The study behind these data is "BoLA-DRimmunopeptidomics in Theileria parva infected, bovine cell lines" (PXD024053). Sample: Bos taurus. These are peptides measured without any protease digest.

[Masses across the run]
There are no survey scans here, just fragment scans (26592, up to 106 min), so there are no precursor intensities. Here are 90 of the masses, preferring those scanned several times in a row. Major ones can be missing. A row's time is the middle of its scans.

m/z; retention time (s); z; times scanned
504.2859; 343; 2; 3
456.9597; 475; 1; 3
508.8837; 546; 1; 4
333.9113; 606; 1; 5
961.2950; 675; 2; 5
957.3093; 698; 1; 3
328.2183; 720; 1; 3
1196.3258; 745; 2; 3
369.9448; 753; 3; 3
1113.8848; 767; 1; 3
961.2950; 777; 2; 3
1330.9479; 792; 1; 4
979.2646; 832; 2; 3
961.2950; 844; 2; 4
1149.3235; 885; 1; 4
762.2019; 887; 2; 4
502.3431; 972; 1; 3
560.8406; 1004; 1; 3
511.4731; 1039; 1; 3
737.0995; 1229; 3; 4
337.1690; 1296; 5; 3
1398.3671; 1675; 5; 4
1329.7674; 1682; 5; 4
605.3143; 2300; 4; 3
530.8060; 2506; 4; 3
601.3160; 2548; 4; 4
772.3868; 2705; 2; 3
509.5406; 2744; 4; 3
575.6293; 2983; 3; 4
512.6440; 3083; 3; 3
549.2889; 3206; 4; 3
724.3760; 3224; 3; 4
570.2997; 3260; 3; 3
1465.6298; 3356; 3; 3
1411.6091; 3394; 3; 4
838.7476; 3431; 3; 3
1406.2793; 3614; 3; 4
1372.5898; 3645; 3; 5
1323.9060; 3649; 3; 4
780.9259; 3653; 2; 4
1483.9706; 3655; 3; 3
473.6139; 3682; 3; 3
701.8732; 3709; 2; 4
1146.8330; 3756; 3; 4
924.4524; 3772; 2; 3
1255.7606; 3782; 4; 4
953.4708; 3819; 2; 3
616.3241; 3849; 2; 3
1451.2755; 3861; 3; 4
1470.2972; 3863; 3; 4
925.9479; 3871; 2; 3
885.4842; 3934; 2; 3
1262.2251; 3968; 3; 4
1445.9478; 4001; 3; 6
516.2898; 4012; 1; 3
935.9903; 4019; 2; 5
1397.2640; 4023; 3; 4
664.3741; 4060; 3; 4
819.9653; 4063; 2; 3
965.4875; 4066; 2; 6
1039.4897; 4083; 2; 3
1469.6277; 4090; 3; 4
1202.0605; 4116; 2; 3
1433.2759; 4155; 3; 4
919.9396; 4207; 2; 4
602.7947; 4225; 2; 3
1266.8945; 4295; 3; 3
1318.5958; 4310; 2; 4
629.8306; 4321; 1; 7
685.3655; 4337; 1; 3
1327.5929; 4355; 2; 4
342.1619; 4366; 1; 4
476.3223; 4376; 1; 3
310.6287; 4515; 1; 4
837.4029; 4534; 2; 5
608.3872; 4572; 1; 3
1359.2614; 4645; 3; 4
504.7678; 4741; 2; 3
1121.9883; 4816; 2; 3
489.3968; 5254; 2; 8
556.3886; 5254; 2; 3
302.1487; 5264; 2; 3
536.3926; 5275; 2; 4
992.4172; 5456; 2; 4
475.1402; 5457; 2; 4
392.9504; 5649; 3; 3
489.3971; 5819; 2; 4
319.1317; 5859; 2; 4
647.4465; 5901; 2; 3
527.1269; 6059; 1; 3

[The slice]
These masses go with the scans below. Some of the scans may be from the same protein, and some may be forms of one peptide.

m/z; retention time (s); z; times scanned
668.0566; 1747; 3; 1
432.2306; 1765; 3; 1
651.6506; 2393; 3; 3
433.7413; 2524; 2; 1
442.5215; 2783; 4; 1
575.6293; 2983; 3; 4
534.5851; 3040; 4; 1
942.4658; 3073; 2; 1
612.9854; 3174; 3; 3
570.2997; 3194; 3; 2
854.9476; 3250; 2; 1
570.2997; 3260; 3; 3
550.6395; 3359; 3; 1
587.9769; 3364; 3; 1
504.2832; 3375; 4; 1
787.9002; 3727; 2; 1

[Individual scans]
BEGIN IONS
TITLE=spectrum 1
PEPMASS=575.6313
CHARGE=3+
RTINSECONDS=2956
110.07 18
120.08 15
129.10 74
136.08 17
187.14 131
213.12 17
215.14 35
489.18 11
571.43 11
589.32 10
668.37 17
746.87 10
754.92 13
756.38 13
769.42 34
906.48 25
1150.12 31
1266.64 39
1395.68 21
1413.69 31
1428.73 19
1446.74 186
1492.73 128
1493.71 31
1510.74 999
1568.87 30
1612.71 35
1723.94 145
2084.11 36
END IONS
Interpretation: TLPM(+15.99)FNVHTGERLPP
P(correct): 99%
Source protein: Sarcoglycan alpha (SGCA, F1N4P2)
Fragment ions: 110.07: Imm-H, 120.08: Imm-F, 187.14: a2+, 213.12: y2+, 215.14: b2+, 668.37: y6+, 746.87: y13-H2O++, 769.42: y7+, 906.48: y8+, 1395.68: y12-H2O+, 1413.69: y12+, 1446.74: y13-CH4SO+, 1492.73: y13-H2O+, 1493.71: y13-NH3+, 1510.74: y13+

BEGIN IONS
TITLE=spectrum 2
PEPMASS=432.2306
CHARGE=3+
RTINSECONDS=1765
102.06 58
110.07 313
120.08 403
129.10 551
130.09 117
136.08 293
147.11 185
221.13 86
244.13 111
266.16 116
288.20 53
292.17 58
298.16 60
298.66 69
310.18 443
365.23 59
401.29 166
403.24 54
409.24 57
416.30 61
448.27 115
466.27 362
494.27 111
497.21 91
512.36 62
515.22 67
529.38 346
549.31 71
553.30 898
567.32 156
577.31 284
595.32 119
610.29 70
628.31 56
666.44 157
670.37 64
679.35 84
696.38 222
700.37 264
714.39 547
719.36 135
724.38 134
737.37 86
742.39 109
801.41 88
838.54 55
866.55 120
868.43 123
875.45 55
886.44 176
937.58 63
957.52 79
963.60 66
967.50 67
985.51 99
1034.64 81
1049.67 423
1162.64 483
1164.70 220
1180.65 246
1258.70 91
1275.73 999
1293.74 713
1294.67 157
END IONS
Interpretation: HKVETFSGVYK
P(correct): 99%
Source protein: Small ribosomal subunit protein eS7 (RPS7, A6H769)
Fragment ions: 102.06: Imm-E, 110.07: Imm-H, 120.08: Imm-F, 129.10: y1-H2O+, 130.09: y1-NH3+, 136.08: Imm-Y, 147.11: y1+, 244.13: internal-SGV, 266.16: b2+, 292.17: y2-H2O+, 298.16: b5++, 310.18: y2+, 365.23: b3+, 409.24: y3+, 466.27: y4+, 494.27: b4+, 553.30: y5+, 567.32: a5+, 577.31: b5-H2O+, 595.32: b5+, 700.37: y6+, 714.39: a6+, 724.38: b6-H2O+, 742.39: b6+, 801.41: y7+, 868.43: b8-H2O+, 886.44: b8+, 957.52: a9+, 967.50: b9-H2O+, 985.51: b9+, 1294.67: prec+

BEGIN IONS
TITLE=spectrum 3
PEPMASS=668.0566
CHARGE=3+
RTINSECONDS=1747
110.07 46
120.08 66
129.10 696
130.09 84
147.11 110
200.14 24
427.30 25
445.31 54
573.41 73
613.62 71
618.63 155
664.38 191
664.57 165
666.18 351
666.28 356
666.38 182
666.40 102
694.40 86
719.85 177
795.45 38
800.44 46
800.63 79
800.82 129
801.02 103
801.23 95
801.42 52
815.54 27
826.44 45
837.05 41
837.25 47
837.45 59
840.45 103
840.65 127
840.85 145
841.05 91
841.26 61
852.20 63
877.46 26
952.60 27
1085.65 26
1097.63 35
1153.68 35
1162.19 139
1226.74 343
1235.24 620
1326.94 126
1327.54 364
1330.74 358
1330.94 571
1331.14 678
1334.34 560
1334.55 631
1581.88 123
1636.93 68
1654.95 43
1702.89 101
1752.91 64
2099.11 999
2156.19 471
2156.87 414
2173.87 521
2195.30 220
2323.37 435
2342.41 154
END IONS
Interpretation: unknown

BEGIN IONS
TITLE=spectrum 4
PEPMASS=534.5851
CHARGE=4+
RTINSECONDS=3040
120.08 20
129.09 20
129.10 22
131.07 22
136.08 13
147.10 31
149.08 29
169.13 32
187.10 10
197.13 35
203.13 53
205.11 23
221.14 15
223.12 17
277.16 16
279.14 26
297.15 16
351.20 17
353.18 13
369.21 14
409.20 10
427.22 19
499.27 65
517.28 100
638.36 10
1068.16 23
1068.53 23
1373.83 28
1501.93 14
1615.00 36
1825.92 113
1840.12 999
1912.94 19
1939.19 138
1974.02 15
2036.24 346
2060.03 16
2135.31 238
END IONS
Interpretation: VPVPQLKSFQKIQVRLVR
P(correct): 90%
Source protein: Small ribosomal subunit protein eS7 (RPS7, A6H769)
Fragment ions: 120.08: Imm-F, 169.13: a2+, 197.13: b2+, 1068.16: prec++, 1373.83: y11+, 1501.93: y12+, 1615.00: y13+, 1840.12: y15+, 1939.19: y16+, 2036.24: y17+, 2135.31: prec+

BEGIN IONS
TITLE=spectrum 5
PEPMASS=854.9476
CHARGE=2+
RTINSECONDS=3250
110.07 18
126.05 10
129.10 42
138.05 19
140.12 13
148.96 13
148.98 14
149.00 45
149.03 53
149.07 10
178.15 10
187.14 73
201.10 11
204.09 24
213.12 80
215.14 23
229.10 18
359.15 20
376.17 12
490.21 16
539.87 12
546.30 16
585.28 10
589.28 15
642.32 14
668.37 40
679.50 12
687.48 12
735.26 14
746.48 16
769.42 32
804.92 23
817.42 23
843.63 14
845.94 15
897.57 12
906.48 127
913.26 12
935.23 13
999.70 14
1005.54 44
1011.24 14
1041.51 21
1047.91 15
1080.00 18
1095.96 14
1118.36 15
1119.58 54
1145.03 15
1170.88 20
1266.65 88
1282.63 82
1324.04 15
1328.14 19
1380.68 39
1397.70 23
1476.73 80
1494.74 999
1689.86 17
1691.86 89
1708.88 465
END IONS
Against scan 1, this peptide measures about 15.99 Da lighter. Shared peaks include scan 1's b2+, y2+, y6+, y7+ and y8+. Shifted by that mass: that scan's y12+ to 1397.70, y13+ to 1494.74.
Interpretation: TLPMFNVHTGERLPP
P(correct): 99%
Source protein: Sarcoglycan alpha (SGCA, F1N4P2)
Fragment ions: 110.07: Imm-H, 187.14: a2+, 201.10: internal-PM-CO, 213.12: y2+, 215.14: b2+, 229.10: internal-PM, 376.17: internal-PMF, 490.21: internal-PMFN, 589.28: internal-PMFNV, 668.37: y6+, 769.42: y7+, 845.94: prec-H2O++, 906.48: y8+, 1005.54: y9+, 1041.51: b9+, 1119.58: y10+, 1266.65: y11+, 1397.70: y12+, 1476.73: y13-H2O+, 1494.74: y13+, 1708.88: prec+

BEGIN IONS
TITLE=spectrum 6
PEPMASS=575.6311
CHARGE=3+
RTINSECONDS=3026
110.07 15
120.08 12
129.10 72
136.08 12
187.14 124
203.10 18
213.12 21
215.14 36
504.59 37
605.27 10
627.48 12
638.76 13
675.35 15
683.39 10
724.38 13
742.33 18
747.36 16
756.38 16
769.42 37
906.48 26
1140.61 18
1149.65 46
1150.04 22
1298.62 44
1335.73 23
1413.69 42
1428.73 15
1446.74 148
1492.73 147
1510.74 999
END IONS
The same precursor as scan 1. Recurring here: scan 1's b2+, y2+, y7+, y8+, y12+ and y13+.
Interpretation: TLPM(+15.99)FNVHTGERLPP
P(correct): 90%
Source protein: Sarcoglycan alpha (SGCA, F1N4P2)
Fragment ions: 110.07: Imm-H, 120.08: Imm-F, 187.14: a2+, 213.12: y2+, 215.14: b2+, 605.27: internal-PM(+15.99)FNV, 742.33: internal-PM(+15.99)FNVH, 747.36: y13-NH3++, 769.42: y7+, 906.48: y8+, 1413.69: y12+, 1446.74: y13-CH4SO+, 1492.73: y13-H2O+, 1510.74: y13+

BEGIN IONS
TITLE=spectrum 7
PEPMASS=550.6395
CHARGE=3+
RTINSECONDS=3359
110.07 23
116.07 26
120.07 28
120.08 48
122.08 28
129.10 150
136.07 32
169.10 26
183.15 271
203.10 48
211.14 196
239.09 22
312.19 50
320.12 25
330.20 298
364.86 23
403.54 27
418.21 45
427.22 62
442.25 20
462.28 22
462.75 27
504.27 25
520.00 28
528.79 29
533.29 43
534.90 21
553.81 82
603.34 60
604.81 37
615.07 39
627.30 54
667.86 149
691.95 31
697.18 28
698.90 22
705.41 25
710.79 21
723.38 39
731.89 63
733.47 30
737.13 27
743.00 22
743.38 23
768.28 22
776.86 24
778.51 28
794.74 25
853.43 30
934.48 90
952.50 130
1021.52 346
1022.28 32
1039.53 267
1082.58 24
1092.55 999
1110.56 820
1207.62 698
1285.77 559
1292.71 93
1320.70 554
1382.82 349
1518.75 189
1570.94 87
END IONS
Interpretation: RPEHVFSVSAPIPIT
P(correct): 95%
Source protein: Sarcoglycan alpha (SGCA, F1N4P2)
Fragment ions: 110.07: Imm-H, 120.07: y1+, 120.08: Imm-F, 169.10: internal-AP, 183.15: internal-PI-CO, 211.14: internal-PI, 312.19: y3-H2O+, 330.20: y3+, 418.21: b7-H2O++, 427.22: b7++, 853.43: b7+, 934.48: b8-H2O+, 952.50: b8+, 1021.52: b9-H2O+, 1039.53: b9+, 1092.55: b10-H2O+, 1110.56: b10+, 1207.62: b11+, 1292.71: a12+, 1320.70: b12+

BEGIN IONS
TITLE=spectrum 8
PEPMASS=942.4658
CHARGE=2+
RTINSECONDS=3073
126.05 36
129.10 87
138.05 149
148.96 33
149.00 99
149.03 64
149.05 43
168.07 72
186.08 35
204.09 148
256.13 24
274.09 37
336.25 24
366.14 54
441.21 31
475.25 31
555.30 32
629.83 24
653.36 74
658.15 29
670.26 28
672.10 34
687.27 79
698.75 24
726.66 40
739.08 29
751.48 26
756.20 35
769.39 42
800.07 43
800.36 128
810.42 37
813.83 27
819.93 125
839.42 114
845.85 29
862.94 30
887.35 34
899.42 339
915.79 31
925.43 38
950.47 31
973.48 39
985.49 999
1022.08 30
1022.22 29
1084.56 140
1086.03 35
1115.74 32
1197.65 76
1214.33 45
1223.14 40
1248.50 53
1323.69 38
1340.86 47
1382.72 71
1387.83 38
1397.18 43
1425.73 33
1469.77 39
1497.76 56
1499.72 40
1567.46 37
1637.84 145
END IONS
Interpretation: MDPASGQLVPGGVAEEAKQ
P(correct): 90%
Source protein: 2-iminobutanoate/2-iminopropanoate deaminase (RIDA, Q3T114)
Fragment ions: 256.13: internal-PAS, 441.21: internal-PASGQ, 475.25: y4+, 687.27: b7+, 800.36: b8+, 810.42: y17-H2O++, 899.42: b9+, 985.49: y10+, 1084.56: y11+, 1197.65: y12+, 1382.72: y14+, 1469.77: y15+, 1637.84: y17+

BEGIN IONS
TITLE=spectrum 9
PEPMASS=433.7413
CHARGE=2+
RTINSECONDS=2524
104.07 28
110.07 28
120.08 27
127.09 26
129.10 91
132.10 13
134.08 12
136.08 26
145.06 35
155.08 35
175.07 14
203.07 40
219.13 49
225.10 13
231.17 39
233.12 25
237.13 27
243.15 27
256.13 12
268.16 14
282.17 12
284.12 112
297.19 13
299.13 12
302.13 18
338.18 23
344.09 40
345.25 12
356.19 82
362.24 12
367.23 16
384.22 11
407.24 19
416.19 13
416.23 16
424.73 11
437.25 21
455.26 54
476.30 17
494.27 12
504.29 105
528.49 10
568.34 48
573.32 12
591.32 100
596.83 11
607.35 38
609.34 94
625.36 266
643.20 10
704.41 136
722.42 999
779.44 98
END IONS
Interpretation: SGPGLVHSL
P(correct): 99%
Source protein: 2-hydroxyacyl-CoA lyase 1 (HACL1, F1MVP8)
Fragment ions: 110.07: Imm-H, 127.09: internal-GP-CO, 132.10: y1+, 145.06: b2+, 155.08: internal-GP, 219.13: y2+, 225.10: internal-HS, 237.13: internal-VH, 268.16: internal-PGL, 299.13: b4+, 338.18: y3-H2O+, 356.19: y3+, 367.23: internal-PGLV, 407.24: internal-GLVH, 424.73: prec-H2O++, 437.25: y4-H2O+, 455.26: y4+, 504.29: internal-PGLVH, 568.34: y5+, 591.32: internal-PGLVHS, 607.35: y6-H2O+, 625.36: y6+, 704.41: y7-H2O+, 722.42: y7+, 779.44: y8+

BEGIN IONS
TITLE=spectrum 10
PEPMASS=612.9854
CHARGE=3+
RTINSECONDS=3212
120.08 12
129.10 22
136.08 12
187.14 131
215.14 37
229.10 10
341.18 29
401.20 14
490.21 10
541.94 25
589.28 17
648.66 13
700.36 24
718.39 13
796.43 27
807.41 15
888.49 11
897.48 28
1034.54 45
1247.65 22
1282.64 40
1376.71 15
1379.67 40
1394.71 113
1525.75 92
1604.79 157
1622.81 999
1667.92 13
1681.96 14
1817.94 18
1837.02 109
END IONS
Against scan 5, this peptide measures about 128.05 Da heavier. The peaks in common include scan 5's b2+. Moved by the same mass: scan 5's y2+ to 341.18 (y3+ here), y6+ to 796.43 (y7+ here), y7+ to 897.48 (y8+ here), y8+ to 1034.54 (y9+ here), y10+ to 1247.65 (y11+ here).
Interpretation: TLPMFNVHTGERLPPQ
P(correct): 99%
Source protein: Sarcoglycan alpha (SGCA, F1N4P2)
Fragment ions: 120.08: Imm-F, 187.14: a2+, 215.14: b2+, 229.10: internal-PM, 341.18: y3+, 490.21: internal-PMFN, 589.28: internal-PMFNV, 796.43: y7+, 897.48: y8+, 1034.54: y9+, 1247.65: y11+, 1376.71: y12-H2O+, 1394.71: y12+, 1525.75: y13+, 1604.79: y14-H2O+, 1622.81: y14+

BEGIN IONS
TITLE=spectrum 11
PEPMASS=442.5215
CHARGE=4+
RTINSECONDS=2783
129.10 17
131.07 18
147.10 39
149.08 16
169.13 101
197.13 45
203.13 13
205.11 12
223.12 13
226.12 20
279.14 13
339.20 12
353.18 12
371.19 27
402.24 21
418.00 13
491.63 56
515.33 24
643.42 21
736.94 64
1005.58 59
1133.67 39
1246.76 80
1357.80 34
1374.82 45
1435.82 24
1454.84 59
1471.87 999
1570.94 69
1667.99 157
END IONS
Against scan 4, the neutral mass is about 368.25 Da lighter. Shared peaks include that scan's b2+. Moved by the same mass: that scan's y11+ to 1005.58 (y8+ here), y12+ to 1133.67 (y9+ here), y13+ to 1246.76 (y10+ here), y15+ to 1471.87 (y12+ here), y16+ to 1570.94 (y13+ here).
Interpretation: VPVPQLKSFQKIQVR
P(correct): 99%
Source protein: Small ribosomal subunit protein eS7 (RPS7, A6H769)
Fragment ions: 169.13: a2+, 197.13: b2+, 226.12: internal-PQ, 339.20: internal-PQL, 402.24: y3+, 515.33: y4+, 643.42: y5+, 1005.58: y8+, 1133.67: y9+, 1246.76: y10+, 1357.80: y11-NH3+, 1374.82: y11+, 1454.84: y12-NH3+, 1471.87: y12+, 1570.94: y13+, 1667.99: y14+

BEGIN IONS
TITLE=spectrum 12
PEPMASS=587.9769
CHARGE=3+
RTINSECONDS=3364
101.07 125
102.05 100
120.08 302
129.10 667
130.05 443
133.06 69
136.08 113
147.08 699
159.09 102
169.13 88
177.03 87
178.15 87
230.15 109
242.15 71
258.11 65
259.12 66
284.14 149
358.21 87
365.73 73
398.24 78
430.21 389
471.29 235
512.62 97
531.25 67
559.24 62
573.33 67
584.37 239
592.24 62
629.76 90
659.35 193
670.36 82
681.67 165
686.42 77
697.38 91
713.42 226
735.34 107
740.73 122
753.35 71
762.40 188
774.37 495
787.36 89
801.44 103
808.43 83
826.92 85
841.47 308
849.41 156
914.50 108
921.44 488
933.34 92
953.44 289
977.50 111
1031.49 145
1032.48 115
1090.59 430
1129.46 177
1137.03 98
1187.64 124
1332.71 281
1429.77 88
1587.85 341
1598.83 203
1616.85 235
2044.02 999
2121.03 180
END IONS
Interpretation: TKQLLEQFDKTPWQ
P(correct): 99%
Source protein: 2-hydroxyacyl-CoA lyase 1 (HACL1, F1MVP8)
Fragment ions: 101.07: Imm-Q, 102.05: Imm-E, 120.08: Imm-F, 130.05: y1-NH3+, 147.08: y1+, 159.09: Imm-W, 230.15: b2+, 242.15: internal-QL, 258.11: internal-EQ, 284.14: internal-PW, 358.21: b3+, 430.21: y3+, 471.29: b4+, 531.25: y4+, 584.37: b5+, 659.35: y5+, 713.42: b6+, 774.37: y6+, 808.43: b13++, 841.47: b7+, 921.44: y7+, 1031.49: y8-H2O+, 1032.48: y8-NH3+, 1332.71: b11+, 1429.77: b12+, 1598.83: b13-NH3+

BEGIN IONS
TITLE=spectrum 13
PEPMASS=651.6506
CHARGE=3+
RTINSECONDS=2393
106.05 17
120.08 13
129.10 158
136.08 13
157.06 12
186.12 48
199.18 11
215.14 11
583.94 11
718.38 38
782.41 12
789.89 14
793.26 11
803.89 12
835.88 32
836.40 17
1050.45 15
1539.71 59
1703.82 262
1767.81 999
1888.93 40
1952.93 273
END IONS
Interpretation: no peptide assigned

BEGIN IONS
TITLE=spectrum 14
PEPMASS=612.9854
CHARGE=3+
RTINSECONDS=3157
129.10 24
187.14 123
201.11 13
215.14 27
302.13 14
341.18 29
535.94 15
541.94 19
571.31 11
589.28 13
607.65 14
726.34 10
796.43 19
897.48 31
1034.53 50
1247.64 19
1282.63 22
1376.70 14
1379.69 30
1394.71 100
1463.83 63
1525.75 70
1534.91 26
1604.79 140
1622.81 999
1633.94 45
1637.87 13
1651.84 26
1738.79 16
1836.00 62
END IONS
Same precursor as scan 10. Recurring here: that scan's y3+, y7+, y8+, y9+, y11+, y12+, y13+ and y14+.
Interpretation: TLPMFNVHTGERLPPQ
P(correct): 99%
Source protein: Sarcoglycan alpha (SGCA, F1N4P2)
Fragment ions: 187.14: a2+, 215.14: b2+, 341.18: y3+, 589.28: internal-PMFNV, 726.34: internal-PMFNVH, 796.43: y7+, 897.48: y8+, 1034.53: y9+, 1247.64: y11+, 1376.70: y12-H2O+, 1394.71: y12+, 1525.75: y13+, 1604.79: y14-H2O+, 1622.81: y14+

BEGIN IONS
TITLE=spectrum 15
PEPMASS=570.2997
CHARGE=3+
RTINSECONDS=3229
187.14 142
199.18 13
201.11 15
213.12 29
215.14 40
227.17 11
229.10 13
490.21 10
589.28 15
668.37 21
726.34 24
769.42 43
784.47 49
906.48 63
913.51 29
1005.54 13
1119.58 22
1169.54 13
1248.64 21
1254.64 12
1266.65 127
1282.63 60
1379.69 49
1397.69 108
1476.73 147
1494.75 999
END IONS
The same neutral mass as scan 5, in a different charge state and at about the same time. Shared peaks include scan 5's y6+, y7+, y8+, y9+, y10+, y11+, y12+ and y13+.
Interpretation: TLPMFNVHTGERLPP
P(correct): 99%
Source protein: Sarcoglycan alpha (SGCA, F1N4P2)
Fragment ions: 187.14: a2+, 201.11: internal-PM-CO, 213.12: y2+, 215.14: b2+, 229.10: internal-PM, 490.21: internal-PMFN, 589.28: internal-PMFNV, 668.37: y6+, 726.34: internal-PMFNVH, 769.42: y7+, 906.48: y8+, 1005.54: y9+, 1119.58: y10+, 1248.64: y11-H2O+, 1266.65: y11+, 1379.69: y12-H2O+, 1397.69: y12+, 1476.73: y13-H2O+, 1494.75: y13+

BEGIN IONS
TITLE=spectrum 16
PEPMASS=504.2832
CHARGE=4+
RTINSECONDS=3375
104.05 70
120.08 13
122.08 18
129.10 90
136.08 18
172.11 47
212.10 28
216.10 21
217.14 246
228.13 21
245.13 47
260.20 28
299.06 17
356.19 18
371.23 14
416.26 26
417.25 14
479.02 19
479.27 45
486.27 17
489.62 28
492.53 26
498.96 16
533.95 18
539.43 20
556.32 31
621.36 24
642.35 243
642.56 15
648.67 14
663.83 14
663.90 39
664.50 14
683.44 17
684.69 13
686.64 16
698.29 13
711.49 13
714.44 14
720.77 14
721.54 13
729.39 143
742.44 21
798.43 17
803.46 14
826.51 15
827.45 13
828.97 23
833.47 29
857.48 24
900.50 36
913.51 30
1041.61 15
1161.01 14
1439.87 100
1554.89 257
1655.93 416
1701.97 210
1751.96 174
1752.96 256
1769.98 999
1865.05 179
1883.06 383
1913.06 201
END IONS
Interpretation: MLNTDLSRILKSPEIQR
P(correct): 99%
Source protein: Large ribosomal subunit protein uL4 (RPL4, Q58DW0)
Fragment ions: 104.05: Imm-M, 216.10: internal-NT, 217.14: a2+, 228.13: internal-LN, 245.13: b2+, 356.19: y6-H2O++, 416.26: y3+, 642.35: y5+, 663.90: y11++, 729.39: y6+, 857.48: y7+, 1439.87: y12+, 1554.89: y13+, 1655.93: y14+, 1751.96: y15-H2O+, 1752.96: y15-NH3+, 1769.98: y15+, 1865.05: y16-H2O+, 1883.06: y16+

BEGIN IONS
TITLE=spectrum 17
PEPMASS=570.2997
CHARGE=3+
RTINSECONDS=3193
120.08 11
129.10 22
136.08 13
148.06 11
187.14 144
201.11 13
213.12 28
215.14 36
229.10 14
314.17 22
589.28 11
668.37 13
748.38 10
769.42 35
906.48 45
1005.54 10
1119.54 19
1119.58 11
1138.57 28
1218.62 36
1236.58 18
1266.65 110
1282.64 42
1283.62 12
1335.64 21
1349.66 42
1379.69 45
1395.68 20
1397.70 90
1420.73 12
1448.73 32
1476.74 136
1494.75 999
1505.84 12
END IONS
The same precursor as scan 15. Recurring here: scan 15's y6+, y7+, y8+, y9+, y10+, y11+, y12+ and y13+.
Interpretation: TLPMFNVHTGERLPP
P(correct): 99%
Source protein: Sarcoglycan alpha (SGCA, F1N4P2)
Fragment ions: 120.08: Imm-F, 187.14: a2+, 201.11: internal-PM-CO, 213.12: y2+, 215.14: b2+, 229.10: internal-PM, 589.28: internal-PMFNV, 668.37: y6+, 769.42: y7+, 906.48: y8+, 1005.54: y9+, 1119.58: y10+, 1266.65: y11+, 1379.69: y12-H2O+, 1397.70: y12+, 1476.74: y13-H2O+, 1494.75: y13+

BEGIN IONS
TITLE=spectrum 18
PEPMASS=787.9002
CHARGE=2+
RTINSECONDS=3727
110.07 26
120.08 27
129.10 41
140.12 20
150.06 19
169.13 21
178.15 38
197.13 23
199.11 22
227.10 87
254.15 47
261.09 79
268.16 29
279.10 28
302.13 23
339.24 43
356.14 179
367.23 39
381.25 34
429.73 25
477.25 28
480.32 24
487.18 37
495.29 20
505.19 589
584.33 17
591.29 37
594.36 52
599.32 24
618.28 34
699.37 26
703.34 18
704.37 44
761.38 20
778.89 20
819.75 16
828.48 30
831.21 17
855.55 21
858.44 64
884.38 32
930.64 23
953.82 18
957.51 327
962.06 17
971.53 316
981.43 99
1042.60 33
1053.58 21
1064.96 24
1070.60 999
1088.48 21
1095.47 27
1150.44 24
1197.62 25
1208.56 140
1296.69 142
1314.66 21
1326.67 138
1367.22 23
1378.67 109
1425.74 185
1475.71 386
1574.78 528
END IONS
Interpretation: VPGILNPHEIPEEM
P(correct): 99%
Source protein: Exportin-1 (XPO1, E1BE98)
Fragment ions: 110.07: Imm-H, 150.06: y1+, 169.13: a2+, 197.13: b2+, 199.11: internal-PE-CO, 227.10: internal-PE, 254.15: b3+, 261.09: y2-H2O+, 268.16: internal-PGI, 279.10: y2+, 339.24: a4+, 356.14: internal-PEE, 367.23: b4+, 381.25: internal-PGIL, 477.25: internal-PHEI, 480.32: b5+, 487.18: y4-H2O+, 495.29: internal-PGILN, 505.19: y4+, 584.33: b11++, 594.36: b6+, 618.28: y5+, 703.34: internal-PHEIPE, 704.37: b13-H2O++, 778.89: prec-H2O++, 828.48: b8+, 884.38: y7+, 957.51: b9+, 981.43: y8+, 1042.60: a10+, 1053.58: b10-NH3+, 1070.60: b10+, 1095.47: y9+, 1208.56: y10+, 1296.69: b12+, 1378.67: y12+, 1425.74: b13+, 1475.71: y13+, 1574.78: prec+

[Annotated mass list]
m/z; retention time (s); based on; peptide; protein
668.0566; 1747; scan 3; unknown; -
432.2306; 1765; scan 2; HKVETFSGVYK; RPS7
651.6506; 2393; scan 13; unknown; -
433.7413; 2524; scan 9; SGPGLVHSL; HACL1
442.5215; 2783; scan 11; VPVPQLKSFQKIQVR; RPS7
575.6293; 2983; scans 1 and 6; TLPM(+15.99)FNVHTGERLPP; SGCA
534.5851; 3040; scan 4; VPVPQLKSFQKIQVRLVR; RPS7
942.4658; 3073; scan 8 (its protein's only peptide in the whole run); MDPASGQLVPGGVAEEAKQ; RIDA (rests on one peptide)
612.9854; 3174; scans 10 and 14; TLPMFNVHTGERLPPQ; SGCA
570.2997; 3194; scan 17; TLPMFNVHTGERLPP; SGCA
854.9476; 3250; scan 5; TLPMFNVHTGERLPP; SGCA
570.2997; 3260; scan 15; TLPMFNVHTGERLPP; SGCA
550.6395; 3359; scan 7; RPEHVFSVSAPIPIT; SGCA
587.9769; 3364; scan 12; TKQLLEQFDKTPWQ; HACL1
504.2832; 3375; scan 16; MLNTDLSRILKSPEIQR; RPL4
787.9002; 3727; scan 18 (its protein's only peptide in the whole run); VPGILNPHEIPEEM; XPO1 (rests on one peptide)

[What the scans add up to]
- Scans 1, 5, 6, 7, 10, 14, 15 and 17: 3 peptides of Sarcoglycan alpha (SGCA, F1N4P2). These scans cover residues 89-103 and 401-416 of its 429 residues.
- Scans 2, 4 and 11: 3 peptides of Small ribosomal subunit protein eS7 (RPS7, A6H769). These scans cover residues 64-81 and 168-178 of its 194 residues.
- Scans 9 and 12: 2 peptides of 2-hydroxyacyl-CoA lyase 1 (HACL1, F1MVP8). These scans cover residues 87-95 and 332-345 of its 581 residues.